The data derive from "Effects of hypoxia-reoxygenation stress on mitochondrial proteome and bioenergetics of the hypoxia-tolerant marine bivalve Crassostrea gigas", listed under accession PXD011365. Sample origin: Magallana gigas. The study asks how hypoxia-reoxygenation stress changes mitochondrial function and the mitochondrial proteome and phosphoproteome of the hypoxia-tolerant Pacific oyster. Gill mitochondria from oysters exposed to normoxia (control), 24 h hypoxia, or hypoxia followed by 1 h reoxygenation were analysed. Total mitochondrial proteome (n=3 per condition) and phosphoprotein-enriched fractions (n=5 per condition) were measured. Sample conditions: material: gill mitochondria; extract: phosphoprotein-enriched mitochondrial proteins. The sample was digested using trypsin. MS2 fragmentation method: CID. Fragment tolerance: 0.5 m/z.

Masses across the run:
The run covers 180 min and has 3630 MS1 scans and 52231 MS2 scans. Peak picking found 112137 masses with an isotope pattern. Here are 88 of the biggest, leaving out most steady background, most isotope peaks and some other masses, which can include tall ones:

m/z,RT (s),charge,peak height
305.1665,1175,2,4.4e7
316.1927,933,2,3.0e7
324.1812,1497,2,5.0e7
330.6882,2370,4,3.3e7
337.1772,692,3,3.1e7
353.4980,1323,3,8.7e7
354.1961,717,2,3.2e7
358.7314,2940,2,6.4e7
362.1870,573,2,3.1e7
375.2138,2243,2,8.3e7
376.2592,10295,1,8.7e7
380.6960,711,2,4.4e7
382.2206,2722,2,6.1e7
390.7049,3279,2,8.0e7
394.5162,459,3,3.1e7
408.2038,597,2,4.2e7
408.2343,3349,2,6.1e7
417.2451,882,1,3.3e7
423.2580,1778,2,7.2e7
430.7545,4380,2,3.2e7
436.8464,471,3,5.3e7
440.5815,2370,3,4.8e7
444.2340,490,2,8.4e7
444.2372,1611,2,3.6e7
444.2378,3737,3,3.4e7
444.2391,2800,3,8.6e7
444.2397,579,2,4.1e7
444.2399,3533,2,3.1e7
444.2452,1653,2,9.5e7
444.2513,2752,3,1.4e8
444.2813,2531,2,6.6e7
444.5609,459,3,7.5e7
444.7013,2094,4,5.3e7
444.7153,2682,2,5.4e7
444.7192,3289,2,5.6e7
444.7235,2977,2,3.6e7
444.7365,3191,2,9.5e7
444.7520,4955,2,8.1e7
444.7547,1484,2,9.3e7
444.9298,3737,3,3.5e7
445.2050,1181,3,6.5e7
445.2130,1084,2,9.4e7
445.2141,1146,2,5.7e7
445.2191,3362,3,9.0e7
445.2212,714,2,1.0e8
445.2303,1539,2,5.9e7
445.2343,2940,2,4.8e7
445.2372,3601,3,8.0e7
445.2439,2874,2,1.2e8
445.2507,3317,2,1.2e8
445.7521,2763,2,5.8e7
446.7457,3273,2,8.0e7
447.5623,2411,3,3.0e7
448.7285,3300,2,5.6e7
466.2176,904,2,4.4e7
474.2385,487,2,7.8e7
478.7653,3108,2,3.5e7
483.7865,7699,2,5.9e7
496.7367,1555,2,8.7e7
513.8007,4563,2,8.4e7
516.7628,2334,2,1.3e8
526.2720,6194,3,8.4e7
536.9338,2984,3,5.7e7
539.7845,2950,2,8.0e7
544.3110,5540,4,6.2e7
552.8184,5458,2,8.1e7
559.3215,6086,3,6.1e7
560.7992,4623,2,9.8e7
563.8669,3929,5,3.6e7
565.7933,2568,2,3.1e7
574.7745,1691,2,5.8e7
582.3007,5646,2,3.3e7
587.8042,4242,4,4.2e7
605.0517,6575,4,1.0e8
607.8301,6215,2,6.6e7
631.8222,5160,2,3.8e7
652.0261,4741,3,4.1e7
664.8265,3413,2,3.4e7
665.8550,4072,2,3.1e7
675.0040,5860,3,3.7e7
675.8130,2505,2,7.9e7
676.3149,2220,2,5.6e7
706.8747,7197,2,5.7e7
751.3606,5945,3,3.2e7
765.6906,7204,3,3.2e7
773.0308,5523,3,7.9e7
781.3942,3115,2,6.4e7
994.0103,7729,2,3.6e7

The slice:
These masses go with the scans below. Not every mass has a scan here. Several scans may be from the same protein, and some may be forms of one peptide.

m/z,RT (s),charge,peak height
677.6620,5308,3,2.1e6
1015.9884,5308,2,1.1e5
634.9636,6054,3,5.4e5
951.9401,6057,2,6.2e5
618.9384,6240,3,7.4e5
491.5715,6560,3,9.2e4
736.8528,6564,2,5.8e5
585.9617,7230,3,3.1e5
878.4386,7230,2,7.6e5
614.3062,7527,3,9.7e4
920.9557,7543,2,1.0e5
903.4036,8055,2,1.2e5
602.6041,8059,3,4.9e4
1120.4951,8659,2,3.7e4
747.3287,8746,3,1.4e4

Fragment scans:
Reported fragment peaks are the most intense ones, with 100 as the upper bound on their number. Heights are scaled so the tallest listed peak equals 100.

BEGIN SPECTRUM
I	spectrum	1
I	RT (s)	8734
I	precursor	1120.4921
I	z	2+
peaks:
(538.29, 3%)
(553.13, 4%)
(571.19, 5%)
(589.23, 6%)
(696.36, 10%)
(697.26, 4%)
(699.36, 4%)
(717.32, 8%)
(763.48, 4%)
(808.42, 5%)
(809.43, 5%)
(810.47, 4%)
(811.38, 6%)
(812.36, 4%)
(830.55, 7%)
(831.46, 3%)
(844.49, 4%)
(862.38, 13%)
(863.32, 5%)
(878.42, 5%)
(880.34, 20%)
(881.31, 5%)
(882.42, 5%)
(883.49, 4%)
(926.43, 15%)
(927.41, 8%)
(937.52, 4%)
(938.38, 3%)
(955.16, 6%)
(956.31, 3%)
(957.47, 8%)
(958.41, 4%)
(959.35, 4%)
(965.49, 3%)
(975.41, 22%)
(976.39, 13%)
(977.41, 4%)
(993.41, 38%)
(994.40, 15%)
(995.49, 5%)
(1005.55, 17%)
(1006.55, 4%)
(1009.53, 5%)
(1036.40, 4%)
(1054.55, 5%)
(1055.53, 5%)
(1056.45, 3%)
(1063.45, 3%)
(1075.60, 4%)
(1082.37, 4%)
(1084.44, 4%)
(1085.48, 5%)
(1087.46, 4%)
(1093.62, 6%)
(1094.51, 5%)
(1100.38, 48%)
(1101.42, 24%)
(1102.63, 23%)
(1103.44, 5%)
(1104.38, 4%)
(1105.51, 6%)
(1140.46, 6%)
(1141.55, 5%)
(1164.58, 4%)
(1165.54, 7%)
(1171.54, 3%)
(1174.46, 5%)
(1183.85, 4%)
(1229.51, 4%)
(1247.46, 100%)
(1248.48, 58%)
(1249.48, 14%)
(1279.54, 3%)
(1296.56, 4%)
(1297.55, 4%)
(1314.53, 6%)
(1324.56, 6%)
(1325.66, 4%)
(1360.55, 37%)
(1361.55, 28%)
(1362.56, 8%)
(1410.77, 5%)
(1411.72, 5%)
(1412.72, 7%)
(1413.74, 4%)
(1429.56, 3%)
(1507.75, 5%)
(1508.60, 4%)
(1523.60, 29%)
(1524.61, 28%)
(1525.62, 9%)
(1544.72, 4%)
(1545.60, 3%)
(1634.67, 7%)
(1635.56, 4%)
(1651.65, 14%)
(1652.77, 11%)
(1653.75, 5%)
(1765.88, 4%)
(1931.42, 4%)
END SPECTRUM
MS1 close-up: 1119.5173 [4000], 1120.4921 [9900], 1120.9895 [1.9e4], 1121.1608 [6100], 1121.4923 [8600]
Leading candidate: DDTGSLQYIFC[+71.0371]DDGTDLYK
Assignment confidence: 90%
Protein: Uncharacterized protein (A0A8W8M7A8, Magallana gigas)
Fragment ions:
1247.46 y10
1248.48 y10 13C
1100.38 y9
993.41 b9
1360.55 y11
1523.60 y12
1524.61 y12 13C
1361.55 y11 13C
1101.42 y9 13C
975.41 b9-H2O
880.34 b8
1005.55 y17²⁺
994.40 b9 13C
926.43 y8
1651.65 y13
862.38 b8-H2O
1652.77 y13 13C
696.36 y6
717.32 b7
927.41 y8 13C
1634.67 y13-NH3
1314.53 b11
1140.46 b10
811.38 y7
589.23 b6
881.31 b8 13C
571.19 b6-H2O
1141.55 b10 13C
1229.51 y10-H2O
697.26 y6 13C
1082.37 y9-H2O
1296.56 b11-H2O
812.36 y7 13C
1635.56 y13-NH3 13C
1544.72 b13
699.36 b7-H2O
1429.56 b12
538.29 y4
1545.60 b13 13C

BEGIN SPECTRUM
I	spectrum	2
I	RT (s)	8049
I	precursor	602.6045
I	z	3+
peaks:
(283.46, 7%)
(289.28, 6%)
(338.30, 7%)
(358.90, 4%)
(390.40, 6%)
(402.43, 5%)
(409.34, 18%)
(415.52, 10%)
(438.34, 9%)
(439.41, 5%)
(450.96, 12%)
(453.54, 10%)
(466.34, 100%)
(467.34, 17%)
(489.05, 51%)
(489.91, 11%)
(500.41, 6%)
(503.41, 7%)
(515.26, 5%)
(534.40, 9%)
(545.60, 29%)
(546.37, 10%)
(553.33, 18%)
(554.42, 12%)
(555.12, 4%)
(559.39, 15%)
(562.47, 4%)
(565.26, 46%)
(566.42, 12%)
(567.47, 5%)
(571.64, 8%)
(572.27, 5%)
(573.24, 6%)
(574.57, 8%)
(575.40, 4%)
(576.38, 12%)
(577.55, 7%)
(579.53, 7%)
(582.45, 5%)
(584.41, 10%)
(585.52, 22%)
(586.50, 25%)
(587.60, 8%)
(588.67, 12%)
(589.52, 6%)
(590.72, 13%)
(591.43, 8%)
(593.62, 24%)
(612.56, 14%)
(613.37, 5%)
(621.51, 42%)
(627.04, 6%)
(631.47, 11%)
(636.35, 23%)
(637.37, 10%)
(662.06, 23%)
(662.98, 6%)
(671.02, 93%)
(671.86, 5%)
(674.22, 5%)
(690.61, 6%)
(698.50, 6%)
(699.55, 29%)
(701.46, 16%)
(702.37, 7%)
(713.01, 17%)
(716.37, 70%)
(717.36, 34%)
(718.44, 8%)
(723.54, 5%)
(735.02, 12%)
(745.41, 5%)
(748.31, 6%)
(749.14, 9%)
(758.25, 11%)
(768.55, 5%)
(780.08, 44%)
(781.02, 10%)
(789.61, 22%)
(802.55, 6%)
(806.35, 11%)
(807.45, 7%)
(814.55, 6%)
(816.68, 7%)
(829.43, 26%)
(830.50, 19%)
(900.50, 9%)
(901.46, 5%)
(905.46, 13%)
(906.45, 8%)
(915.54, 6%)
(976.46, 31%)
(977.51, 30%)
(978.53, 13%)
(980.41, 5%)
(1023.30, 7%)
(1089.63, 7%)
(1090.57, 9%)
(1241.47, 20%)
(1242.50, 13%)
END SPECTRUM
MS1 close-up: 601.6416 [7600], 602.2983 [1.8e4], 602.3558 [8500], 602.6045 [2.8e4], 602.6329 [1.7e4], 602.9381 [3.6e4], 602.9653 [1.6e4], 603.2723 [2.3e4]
Leading candidate: DLDDNTFSDFAVGAYR
Assignment confidence: 99%
Protein: Uncharacterized protein (A0A8W8M7A8, Magallana gigas)
Fragment ions:
466.34 y4
671.02 b12²⁺
565.26 y5
621.51 b11²⁺
699.55 b13²⁺
636.35 y6
789.61 y14²⁺
1241.47 b11
409.34 y3
467.34 y4 13C
1242.50 b11 13C
735.02 b14²⁺
566.42 y5 13C
637.37 y6 13C
1023.30 b9
338.30 y2
573.24 b5
674.22 b6

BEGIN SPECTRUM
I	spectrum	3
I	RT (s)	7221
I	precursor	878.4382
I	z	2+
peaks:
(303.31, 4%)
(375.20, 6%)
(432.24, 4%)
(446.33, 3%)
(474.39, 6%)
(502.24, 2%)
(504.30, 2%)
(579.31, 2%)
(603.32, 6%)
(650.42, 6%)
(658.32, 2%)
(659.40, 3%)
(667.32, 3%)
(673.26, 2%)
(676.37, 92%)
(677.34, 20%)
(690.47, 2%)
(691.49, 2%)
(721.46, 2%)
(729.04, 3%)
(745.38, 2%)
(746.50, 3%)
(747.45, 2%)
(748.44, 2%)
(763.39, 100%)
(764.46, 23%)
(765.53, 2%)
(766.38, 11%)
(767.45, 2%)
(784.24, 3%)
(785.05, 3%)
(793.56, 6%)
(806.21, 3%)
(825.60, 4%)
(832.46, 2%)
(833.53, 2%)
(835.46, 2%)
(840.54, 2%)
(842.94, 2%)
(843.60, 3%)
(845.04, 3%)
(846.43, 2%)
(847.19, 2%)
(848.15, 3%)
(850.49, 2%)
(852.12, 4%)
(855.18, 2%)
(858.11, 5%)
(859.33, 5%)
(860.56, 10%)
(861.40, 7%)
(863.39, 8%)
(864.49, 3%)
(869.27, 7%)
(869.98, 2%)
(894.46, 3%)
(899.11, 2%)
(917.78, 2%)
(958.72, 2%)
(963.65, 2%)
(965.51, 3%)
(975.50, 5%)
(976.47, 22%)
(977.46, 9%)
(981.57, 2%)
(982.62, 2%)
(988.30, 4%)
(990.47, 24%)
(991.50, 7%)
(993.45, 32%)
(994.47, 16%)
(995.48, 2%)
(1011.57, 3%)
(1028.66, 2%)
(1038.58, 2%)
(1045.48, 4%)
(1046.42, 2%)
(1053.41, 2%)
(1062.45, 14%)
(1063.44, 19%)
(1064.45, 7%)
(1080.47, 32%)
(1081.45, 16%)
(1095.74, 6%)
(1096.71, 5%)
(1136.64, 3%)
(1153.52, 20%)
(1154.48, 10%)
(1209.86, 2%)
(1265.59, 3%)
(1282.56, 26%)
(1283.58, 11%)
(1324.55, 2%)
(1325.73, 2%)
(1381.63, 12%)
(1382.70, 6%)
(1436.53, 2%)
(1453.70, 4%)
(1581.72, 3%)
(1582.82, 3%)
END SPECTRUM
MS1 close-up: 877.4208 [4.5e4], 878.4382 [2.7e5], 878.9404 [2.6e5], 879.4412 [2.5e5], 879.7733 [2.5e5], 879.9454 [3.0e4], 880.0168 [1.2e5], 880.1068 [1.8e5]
Leading candidate: AVGFVEYNLSPFEQR
Assignment confidence: 99%
Protein: Cytochrome b-c1 complex subunit 8 (A0A8W8MVG7, Magallana gigas)
Fragment ions:
763.39 y6
676.37 y5
1080.47 b10
993.45 b9
1282.56 y10
990.47 y8
764.46 y6 13C
976.47 b9-NH3
1153.52 y9
677.34 y5 13C
1063.44 b10-NH3
1081.45 b10 13C
994.47 b9 13C
1062.45 b10-H2O
1381.63 y11
1283.58 y10 13C
766.38 b7
1154.48 y9 13C
977.46 b9-NH3 13C
863.39 b8-NH3
991.50 y8 13C
1064.45 b10-NH3 13C
1382.70 y11 13C
603.32 b6
375.20 b4
859.33 y7-NH3
975.50 b9-H2O
1453.70 b13
432.24 y3
1582.82 b14 13C
965.51 a9
446.33 a5
1581.72 b14
864.49 b8-NH3 13C
1265.59 y10-NH3
842.94 y14²⁺
1324.55 b12
767.45 b7 13C
691.49 y11²⁺
748.44 b7-H2O
1325.73 b12 13C

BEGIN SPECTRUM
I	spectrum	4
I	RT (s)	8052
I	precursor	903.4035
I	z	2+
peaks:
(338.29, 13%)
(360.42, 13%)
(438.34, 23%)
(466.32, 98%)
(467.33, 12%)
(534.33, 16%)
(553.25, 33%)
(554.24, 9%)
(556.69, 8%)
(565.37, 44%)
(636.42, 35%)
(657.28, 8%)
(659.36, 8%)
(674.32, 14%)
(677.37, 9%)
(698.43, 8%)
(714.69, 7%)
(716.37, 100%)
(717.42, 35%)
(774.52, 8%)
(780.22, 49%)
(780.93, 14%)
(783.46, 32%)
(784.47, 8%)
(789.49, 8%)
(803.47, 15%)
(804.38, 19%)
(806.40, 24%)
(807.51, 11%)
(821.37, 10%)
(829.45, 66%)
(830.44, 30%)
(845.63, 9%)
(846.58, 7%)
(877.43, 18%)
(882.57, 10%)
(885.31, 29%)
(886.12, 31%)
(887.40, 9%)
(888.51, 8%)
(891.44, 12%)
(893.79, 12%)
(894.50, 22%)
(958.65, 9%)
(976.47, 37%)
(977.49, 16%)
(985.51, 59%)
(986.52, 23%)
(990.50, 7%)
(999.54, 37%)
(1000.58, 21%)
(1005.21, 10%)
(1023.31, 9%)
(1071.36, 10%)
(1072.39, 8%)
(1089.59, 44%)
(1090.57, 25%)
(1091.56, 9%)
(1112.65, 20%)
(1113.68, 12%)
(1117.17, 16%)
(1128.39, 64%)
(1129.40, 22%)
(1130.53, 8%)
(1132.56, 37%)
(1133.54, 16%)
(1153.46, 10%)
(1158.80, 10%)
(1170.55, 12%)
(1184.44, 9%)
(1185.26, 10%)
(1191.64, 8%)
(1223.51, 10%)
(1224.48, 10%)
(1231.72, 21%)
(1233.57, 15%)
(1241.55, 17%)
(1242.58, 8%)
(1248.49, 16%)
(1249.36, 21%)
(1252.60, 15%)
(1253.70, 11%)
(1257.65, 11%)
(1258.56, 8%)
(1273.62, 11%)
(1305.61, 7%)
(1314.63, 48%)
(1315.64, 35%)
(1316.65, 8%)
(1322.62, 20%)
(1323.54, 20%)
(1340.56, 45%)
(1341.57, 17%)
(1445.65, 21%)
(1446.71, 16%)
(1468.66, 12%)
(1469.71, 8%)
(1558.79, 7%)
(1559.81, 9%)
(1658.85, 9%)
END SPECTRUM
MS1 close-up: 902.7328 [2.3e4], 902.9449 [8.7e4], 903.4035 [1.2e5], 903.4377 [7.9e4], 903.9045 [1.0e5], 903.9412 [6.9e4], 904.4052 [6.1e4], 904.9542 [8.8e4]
The same neutral mass as scan 2, at another charge and at about the same time. Recurring here: scan 2's b6, b9, b11, y2, y4, y5, y6 and y14²⁺.
Leading candidate: DLDDNTFSDFAVGAYR
Assignment confidence: 99%
Protein: Uncharacterized protein (A0A8W8M7A8, Magallana gigas)
Fragment ions:
466.32 y4
985.51 y9
1340.56 b12
565.37 y5
1132.56 y10
636.42 y6
783.46 y7
986.52 y9 13C
894.50 parent-H2O²⁺
1445.65 y13-NH3
1322.62 b12-H2O
804.38 b7-NH3
1241.55 b11
1341.57 b12 13C
1446.71 y13-NH3 13C
1133.54 y10 13C
1233.57 y11
674.32 b6
338.29 y2
467.33 y4 13C
891.44 b8-NH3
1468.66 b14
1170.55 b10
821.37 b7
1224.48 b11-NH3
1223.51 b11-H2O
1153.46 b10-NH3
1023.31 b9
789.49 y14²⁺
1469.71 b14 13C
1242.58 b11 13C
657.28 b6-NH3
784.47 y7 13C

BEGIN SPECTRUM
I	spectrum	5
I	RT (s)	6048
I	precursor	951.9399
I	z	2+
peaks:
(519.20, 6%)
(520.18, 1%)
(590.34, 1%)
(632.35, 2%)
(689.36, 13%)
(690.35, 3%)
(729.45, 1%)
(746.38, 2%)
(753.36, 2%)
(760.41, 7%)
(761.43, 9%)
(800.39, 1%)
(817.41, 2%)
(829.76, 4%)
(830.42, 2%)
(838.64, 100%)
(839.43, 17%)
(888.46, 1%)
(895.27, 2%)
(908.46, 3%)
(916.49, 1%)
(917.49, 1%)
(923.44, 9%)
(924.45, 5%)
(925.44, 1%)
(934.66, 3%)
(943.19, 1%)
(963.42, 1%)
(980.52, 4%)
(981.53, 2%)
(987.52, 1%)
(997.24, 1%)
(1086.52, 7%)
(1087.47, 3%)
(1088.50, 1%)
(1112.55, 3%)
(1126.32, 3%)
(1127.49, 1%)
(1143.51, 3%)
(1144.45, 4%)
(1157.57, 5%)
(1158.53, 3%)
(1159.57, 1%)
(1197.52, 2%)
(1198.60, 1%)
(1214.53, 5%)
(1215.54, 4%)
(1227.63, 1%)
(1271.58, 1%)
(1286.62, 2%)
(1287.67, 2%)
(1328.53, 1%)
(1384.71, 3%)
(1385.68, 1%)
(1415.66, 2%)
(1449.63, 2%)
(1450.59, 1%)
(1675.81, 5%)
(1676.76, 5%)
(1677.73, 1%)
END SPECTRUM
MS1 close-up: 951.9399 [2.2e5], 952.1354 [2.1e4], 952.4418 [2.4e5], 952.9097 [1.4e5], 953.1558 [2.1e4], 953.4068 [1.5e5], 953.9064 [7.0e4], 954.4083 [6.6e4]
Leading candidate: NLPEYEAYYAGLNEEK
Assignment confidence: 99%
Protein: Cytochrome b-c1 complex subunit 8 (A0A8W8MVG7, Magallana gigas)
Fragment ions:
838.64 y14²⁺
689.36 y6
923.44 y8
760.41 y7
1086.52 y9
519.20 y4
1157.57 y10
924.45 y8 13C
1675.81 y14
1214.53 b10
1676.76 y14 13C
980.52 b8
1215.54 b10 13C
690.35 y6 13C
1143.51 b9
1384.71 b12
1087.47 y9 13C
1158.53 y10 13C
817.41 b7
746.38 b6
632.35 y5
1286.62 y11
1287.67 y11 13C
981.53 b8 13C
520.18 y4 13C
1271.58 b11
1385.68 b12 13C

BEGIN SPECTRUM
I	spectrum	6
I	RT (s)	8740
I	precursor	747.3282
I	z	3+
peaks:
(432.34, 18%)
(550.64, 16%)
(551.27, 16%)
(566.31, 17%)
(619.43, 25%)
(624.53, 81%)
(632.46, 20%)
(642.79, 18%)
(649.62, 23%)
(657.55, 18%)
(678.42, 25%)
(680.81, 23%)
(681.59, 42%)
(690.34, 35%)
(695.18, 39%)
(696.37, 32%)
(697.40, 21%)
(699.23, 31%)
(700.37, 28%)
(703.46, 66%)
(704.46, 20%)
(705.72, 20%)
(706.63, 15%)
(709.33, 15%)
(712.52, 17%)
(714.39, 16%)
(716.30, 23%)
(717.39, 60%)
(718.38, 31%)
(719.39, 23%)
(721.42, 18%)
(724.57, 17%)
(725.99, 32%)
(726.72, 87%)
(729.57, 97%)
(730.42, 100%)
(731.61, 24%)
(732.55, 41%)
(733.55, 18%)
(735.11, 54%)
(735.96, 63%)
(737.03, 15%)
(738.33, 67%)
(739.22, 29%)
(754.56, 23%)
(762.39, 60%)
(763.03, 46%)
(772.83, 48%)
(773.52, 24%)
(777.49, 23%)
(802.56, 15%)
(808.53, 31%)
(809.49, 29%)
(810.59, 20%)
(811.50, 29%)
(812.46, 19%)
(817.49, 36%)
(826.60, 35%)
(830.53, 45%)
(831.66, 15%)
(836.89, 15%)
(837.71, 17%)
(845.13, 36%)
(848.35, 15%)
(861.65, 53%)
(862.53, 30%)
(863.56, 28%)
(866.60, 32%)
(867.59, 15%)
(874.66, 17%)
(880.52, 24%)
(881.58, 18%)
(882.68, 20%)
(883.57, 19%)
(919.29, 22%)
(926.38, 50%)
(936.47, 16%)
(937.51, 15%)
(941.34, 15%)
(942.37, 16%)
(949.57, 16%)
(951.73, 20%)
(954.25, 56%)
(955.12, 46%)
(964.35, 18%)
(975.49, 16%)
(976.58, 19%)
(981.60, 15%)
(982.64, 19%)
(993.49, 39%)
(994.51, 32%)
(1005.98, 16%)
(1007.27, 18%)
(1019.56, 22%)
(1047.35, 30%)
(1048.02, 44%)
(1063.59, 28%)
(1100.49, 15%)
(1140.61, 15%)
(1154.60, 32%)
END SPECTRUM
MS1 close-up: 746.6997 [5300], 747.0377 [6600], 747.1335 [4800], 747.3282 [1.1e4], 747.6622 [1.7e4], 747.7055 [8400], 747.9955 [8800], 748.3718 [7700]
The same neutral mass as scan 1, in a different charge state and at about the same time. Shared peaks include scan 1's b7, b8, b9, b10, y7, y8 and y9.
Leading candidate: DDTGSLQYIFC[+71.0371]DDGTDLYK
Assignment confidence: 75%
Protein: Uncharacterized protein (A0A8W8M7A8, Magallana gigas), if the peptide is right
Fragment ions:
624.53 y10²⁺
762.39 y12²⁺
717.39 b7
926.38 y8
772.83 b13²⁺
993.49 b9
826.60 y13²⁺
718.38 b7 13C
1047.35 b18²⁺
811.50 y7
880.52 b8
680.81 y11²⁺
812.46 y7 13C
1100.49 y9
1140.61 b10

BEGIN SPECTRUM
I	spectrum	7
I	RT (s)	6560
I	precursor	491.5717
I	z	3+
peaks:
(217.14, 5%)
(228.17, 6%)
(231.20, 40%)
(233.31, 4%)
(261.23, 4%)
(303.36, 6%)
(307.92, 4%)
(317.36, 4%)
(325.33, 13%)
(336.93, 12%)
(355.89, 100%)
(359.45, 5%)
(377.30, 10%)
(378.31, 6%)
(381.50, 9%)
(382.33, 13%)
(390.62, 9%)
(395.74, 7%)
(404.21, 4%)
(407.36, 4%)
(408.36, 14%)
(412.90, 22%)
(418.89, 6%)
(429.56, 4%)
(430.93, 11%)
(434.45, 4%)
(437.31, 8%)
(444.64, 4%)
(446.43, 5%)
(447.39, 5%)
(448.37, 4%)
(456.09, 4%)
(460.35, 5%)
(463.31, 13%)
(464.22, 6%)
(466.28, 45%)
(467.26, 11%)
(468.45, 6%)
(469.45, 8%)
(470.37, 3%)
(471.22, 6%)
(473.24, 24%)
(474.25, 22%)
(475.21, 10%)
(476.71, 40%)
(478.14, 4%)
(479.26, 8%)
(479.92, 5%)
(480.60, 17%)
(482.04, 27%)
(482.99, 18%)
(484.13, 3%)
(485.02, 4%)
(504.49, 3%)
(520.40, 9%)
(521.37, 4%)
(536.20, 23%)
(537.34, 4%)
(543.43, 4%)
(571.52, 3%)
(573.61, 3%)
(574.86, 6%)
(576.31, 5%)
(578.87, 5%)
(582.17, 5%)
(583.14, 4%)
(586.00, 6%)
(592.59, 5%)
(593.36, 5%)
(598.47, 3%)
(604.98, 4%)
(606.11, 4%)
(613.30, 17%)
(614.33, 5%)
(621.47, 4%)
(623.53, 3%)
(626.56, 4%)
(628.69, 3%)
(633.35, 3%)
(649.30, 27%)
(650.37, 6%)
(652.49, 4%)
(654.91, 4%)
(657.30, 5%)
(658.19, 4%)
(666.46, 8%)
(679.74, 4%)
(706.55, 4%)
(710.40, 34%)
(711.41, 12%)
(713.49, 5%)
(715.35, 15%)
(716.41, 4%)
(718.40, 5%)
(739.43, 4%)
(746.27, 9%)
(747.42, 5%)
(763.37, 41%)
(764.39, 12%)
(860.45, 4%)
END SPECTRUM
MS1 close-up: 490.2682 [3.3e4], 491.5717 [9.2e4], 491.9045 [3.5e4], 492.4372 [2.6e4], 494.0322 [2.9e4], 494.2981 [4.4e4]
Leading candidate: FC[+57.0215]EVLNPFYQR
Assignment confidence: 99%
Protein: Uncharacterized protein (A0A8W8M7A8, Magallana gigas)
Fragment ions:
355.89 y5²⁺
466.28 y3
763.37 b6
710.40 y5
649.30 b5
536.20 b4
412.90 y6²⁺
613.30 y4
382.33 b6²⁺
325.33 b5²⁺
764.39 b6 13C
711.41 y5 13C
430.93 b7²⁺
467.26 y3 13C
437.31 b3
469.45 y7²⁺
650.37 b5 13C
614.33 y4 13C
537.34 b4 13C
860.45 b7

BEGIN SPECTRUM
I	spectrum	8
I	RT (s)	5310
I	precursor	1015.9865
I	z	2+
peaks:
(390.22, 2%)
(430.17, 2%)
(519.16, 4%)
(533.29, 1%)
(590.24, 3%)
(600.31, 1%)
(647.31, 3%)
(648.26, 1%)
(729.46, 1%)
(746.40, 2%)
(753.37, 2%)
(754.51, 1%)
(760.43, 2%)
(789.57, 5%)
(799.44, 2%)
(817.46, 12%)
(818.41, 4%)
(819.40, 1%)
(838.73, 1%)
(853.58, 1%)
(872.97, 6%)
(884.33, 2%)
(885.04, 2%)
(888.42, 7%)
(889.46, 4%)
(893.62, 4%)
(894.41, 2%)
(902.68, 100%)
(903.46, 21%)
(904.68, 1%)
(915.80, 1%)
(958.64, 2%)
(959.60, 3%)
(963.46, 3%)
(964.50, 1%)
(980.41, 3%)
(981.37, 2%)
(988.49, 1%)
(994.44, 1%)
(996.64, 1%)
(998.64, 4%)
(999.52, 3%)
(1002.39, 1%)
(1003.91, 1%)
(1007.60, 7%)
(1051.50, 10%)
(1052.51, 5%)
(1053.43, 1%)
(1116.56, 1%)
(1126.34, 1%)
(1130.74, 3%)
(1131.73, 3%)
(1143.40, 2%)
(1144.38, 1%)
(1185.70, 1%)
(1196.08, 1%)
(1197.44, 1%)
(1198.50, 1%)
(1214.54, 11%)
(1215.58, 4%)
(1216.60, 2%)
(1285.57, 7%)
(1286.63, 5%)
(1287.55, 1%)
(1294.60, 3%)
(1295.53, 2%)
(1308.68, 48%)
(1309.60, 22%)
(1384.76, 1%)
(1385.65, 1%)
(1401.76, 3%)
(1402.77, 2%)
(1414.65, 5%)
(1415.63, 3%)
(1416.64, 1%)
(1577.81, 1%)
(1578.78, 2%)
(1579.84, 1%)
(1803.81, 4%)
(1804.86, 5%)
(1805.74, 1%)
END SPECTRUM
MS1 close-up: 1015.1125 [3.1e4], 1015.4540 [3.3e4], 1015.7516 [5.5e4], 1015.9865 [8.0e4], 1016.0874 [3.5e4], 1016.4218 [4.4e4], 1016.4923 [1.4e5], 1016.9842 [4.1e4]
Against scan 5, the neutral mass is about 128.09 Da heavier. Recurring here: that scan's b8. Moved by the same mass: that scan's y4 to 647.31 (y5 here), y5 to 760.43 (y6 here), y6 to 817.46 (y7 here), y7 to 888.42 (y8 here), y8 to 1051.50 (y9 here).
Leading candidate: NLPEYEAYYAGLNEEKK
Assignment confidence: 99%
Protein: Cytochrome b-c1 complex subunit 8 (A0A8W8MVG7, Magallana gigas)
Fragment ions:
902.68 y15²⁺
817.46 y7
1214.54 y10 or b10
1051.50 y9
888.42 y8
1285.57 y11
1804.86 y15 13C
1052.51 y9 13C
1286.63 y11 13C
1414.65 y12
789.57 y13²⁺
1803.81 y15
818.41 y7 13C
889.46 y8 13C
1415.63 y12 13C
980.41 b8
647.31 y5
963.46 b8-NH3
981.37 b8 13C
760.43 y6
533.29 y4
964.50 b8-NH3 13C
648.26 y5 13C

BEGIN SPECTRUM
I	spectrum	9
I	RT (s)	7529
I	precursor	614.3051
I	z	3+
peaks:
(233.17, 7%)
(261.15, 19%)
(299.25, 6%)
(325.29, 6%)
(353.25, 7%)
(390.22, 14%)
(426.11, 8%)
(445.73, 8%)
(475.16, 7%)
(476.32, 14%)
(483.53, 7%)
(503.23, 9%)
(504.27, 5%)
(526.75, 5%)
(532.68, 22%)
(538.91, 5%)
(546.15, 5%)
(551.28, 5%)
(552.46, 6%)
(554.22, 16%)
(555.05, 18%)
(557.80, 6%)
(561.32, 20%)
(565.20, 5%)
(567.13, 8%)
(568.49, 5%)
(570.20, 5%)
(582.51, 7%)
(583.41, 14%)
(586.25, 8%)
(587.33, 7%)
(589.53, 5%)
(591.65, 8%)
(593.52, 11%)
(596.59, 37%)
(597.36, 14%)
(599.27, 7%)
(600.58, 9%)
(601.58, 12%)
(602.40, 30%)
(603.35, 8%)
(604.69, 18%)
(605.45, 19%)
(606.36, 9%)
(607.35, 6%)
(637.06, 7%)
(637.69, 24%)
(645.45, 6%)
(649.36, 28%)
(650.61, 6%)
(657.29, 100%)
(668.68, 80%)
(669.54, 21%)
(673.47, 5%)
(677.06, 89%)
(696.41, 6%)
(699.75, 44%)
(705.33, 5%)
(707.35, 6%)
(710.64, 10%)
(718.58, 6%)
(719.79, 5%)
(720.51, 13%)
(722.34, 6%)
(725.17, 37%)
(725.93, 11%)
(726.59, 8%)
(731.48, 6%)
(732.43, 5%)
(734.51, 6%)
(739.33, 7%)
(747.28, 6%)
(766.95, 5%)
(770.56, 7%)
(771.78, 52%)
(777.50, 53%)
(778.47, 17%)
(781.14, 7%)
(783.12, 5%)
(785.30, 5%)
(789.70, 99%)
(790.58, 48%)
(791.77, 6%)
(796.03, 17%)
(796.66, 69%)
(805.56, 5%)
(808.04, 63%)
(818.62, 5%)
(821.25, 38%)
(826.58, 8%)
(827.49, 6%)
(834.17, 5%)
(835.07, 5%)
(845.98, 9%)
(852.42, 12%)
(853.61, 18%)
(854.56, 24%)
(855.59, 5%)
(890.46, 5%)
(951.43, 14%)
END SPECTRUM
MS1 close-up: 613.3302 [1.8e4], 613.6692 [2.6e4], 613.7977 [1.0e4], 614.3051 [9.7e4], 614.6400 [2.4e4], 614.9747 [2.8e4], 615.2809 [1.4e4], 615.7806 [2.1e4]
Leading candidate: MSQPNFFVLGAPGFSNK
Assignment confidence: 90%
Protein: Uncharacterized protein (A0A8W8M7A8, Magallana gigas)
Fragment ions:
777.50 y8
699.75 y13²⁺
596.59 b11²⁺
649.36 y6
532.68 b9²⁺
561.32 b10²⁺
261.15 y2
778.47 y8 13C
476.32 b8²⁺
951.43 b8
720.51 y7
852.42 b7
705.33 b6
890.46 y9

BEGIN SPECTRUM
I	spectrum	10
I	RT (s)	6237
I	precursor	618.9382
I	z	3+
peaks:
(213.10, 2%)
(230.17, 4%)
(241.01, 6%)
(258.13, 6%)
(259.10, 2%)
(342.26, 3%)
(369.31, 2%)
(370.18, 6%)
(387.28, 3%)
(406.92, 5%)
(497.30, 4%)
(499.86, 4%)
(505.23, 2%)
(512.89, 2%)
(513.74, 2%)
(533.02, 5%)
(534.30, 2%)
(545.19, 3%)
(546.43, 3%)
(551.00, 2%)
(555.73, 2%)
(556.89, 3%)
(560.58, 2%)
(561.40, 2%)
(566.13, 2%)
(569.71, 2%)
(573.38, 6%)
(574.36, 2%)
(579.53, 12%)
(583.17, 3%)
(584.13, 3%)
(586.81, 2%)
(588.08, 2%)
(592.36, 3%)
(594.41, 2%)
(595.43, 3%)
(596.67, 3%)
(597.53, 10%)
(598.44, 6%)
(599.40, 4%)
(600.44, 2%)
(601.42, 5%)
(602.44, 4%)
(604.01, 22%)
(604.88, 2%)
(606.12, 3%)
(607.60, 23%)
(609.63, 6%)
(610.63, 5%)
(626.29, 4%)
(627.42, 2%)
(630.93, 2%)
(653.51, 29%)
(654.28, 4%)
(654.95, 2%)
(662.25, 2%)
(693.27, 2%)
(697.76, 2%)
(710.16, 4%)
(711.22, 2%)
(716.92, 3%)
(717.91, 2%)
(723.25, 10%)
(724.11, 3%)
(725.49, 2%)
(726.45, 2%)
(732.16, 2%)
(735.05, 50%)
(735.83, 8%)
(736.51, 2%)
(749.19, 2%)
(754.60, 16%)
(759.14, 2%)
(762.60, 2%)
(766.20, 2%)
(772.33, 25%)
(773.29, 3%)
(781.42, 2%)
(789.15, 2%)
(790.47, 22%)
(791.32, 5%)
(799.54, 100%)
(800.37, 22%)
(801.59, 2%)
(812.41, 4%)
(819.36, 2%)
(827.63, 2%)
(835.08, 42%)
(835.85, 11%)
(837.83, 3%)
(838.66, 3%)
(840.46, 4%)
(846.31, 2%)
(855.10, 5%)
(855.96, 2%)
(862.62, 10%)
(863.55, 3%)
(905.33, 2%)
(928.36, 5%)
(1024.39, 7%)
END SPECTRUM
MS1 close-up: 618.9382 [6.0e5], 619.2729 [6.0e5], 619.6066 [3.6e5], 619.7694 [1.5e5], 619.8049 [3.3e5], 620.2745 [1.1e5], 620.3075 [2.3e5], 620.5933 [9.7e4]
Leading candidate: WAEYC[+57.0215]FWSVEQGHR
Assignment confidence: 99%
Protein: Cytochrome b-c1 complex subunit 8 (A0A8W8MVG7, Magallana gigas)
Fragment ions:
799.54 y12²⁺
735.05 y11²⁺
835.08 y13²⁺
653.51 y10²⁺
772.33 b12²⁺
790.47 y12-H2O²⁺
258.13 b2
626.29 y5
812.41 y7
230.17 a2
710.16 b5
497.30 y4
387.28 b3
725.49 y6
627.42 y5 13C
711.22 b5 13C

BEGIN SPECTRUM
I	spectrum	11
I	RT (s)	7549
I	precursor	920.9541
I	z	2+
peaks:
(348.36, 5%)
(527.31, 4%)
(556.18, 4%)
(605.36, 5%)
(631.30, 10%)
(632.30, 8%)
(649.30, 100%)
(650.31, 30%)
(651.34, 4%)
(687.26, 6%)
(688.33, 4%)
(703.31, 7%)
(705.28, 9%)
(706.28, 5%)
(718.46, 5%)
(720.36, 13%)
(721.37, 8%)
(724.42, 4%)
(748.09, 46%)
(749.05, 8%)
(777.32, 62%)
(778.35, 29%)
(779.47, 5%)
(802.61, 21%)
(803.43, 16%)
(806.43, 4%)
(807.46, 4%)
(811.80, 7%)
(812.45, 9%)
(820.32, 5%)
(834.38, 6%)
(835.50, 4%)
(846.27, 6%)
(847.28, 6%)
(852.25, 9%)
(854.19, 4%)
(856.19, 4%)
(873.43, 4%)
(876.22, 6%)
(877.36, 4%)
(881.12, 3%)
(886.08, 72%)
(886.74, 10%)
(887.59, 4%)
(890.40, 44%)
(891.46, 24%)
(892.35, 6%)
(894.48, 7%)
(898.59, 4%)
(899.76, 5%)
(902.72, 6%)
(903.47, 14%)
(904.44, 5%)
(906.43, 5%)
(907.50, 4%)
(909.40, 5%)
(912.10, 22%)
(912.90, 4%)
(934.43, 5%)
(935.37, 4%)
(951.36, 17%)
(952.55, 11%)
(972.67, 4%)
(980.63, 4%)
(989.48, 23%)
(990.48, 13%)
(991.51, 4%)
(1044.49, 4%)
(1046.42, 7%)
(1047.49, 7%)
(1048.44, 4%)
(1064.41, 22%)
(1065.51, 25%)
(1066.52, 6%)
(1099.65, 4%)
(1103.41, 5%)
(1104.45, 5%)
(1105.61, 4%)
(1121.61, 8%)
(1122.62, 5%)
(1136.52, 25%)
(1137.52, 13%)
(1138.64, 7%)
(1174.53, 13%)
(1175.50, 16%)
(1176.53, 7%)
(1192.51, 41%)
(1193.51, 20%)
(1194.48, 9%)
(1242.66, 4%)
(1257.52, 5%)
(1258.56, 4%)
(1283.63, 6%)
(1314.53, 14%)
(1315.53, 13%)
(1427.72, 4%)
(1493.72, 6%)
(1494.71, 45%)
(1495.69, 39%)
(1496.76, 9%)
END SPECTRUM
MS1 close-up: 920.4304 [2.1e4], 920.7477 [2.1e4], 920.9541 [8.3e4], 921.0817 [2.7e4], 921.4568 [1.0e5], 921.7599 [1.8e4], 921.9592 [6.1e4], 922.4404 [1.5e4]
Same neutral mass as scan 9, in a different charge state and at about the same time. Shared peaks include that scan's b6, b7, b8, y6, y7, y8 and y9.
Leading candidate: MSQPNFFVLGAPGFSNK
Assignment confidence: 99%
Protein: Uncharacterized protein (A0A8W8M7A8, Magallana gigas)
Fragment ions:
649.30 y6
777.32 y8
748.09 y14²⁺
1494.71 y14
890.40 y9
1192.51 b11
1495.69 y14 13C
650.31 y6 13C
778.35 y8 13C
1136.52 y11
891.46 y9 13C
989.48 y10
1064.41 b9
912.10 parent-H2O²⁺
1193.51 b11 13C
951.36 b8
1175.50 b11-NH3
1137.52 y11 13C
990.48 y10 13C
720.36 y7
1174.53 b11-H2O
952.55 b8 13C
631.30 y6-H2O
852.25 b7
705.28 b6
1121.61 b10
1046.42 b9-H2O
1176.53 b11-NH3 13C
703.31 y7-NH3
1283.63 y12
834.38 b7-H2O
687.26 b6-H2O
1493.72 b14
934.43 b8-NH3
1104.45 b10-NH3
1103.41 b10-H2O
1122.62 b10 13C
706.28 b6 13C
1105.61 b10-NH3 13C
873.43 y9-NH3
935.37 b8-NH3 13C

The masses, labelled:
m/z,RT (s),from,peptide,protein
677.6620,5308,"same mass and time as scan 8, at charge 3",NLPEYEAYYAGLNEEKK,Cytochrome b-c1 complex subunit 8 (A0A8W8MVG7)
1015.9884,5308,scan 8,NLPEYEAYYAGLNEEKK,Cytochrome b-c1 complex subunit 8 (A0A8W8MVG7)
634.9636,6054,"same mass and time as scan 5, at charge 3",NLPEYEAYYAGLNEEK,Cytochrome b-c1 complex subunit 8 (A0A8W8MVG7)
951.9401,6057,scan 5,NLPEYEAYYAGLNEEK,Cytochrome b-c1 complex subunit 8 (A0A8W8MVG7)
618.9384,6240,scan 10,WAEYC[+57.0215]FWSVEQGHR,Cytochrome b-c1 complex subunit 8 (A0A8W8MVG7)
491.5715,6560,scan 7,FC[+57.0215]EVLNPFYQR,Uncharacterized protein (A0A8W8M7A8)
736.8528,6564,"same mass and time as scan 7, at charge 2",FC[+57.0215]EVLNPFYQR,Uncharacterized protein (A0A8W8M7A8)
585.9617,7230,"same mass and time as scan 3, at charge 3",AVGFVEYNLSPFEQR,Cytochrome b-c1 complex subunit 8 (A0A8W8MVG7)
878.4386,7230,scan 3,AVGFVEYNLSPFEQR,Cytochrome b-c1 complex subunit 8 (A0A8W8MVG7)
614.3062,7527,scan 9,MSQPNFFVLGAPGFSNK,Uncharacterized protein (A0A8W8M7A8)
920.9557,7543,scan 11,MSQPNFFVLGAPGFSNK,Uncharacterized protein (A0A8W8M7A8)
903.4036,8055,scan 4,DLDDNTFSDFAVGAYR,Uncharacterized protein (A0A8W8M7A8)
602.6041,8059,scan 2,DLDDNTFSDFAVGAYR,Uncharacterized protein (A0A8W8M7A8)
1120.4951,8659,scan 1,DDTGSLQYIFC[+71.0371]DDGTDLYK,Uncharacterized protein (A0A8W8M7A8)
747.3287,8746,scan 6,DDTGSLQYIFC[+71.0371]DDGTDLYK (uncertain),"Uncharacterized protein (A0A8W8M7A8), if the peptide is right"

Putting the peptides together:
- Scans 1, 2, 4, 7, 9 and 11: 4 peptides of Uncharacterized protein (A0A8W8M7A8, Magallana gigas). These scans cover residues 1196-1212, 1384-1399, 1645-1655 and 1834-1852 of its 2028 residues. Scan 6 may belong here too.
- Scans 3, 5, 8 and 10: 4 peptides of Cytochrome b-c1 complex subunit 8 (A0A8W8MVG7, Magallana gigas). These scans cover residues 25-39, 73-86 and 89-105 of its 105 residues.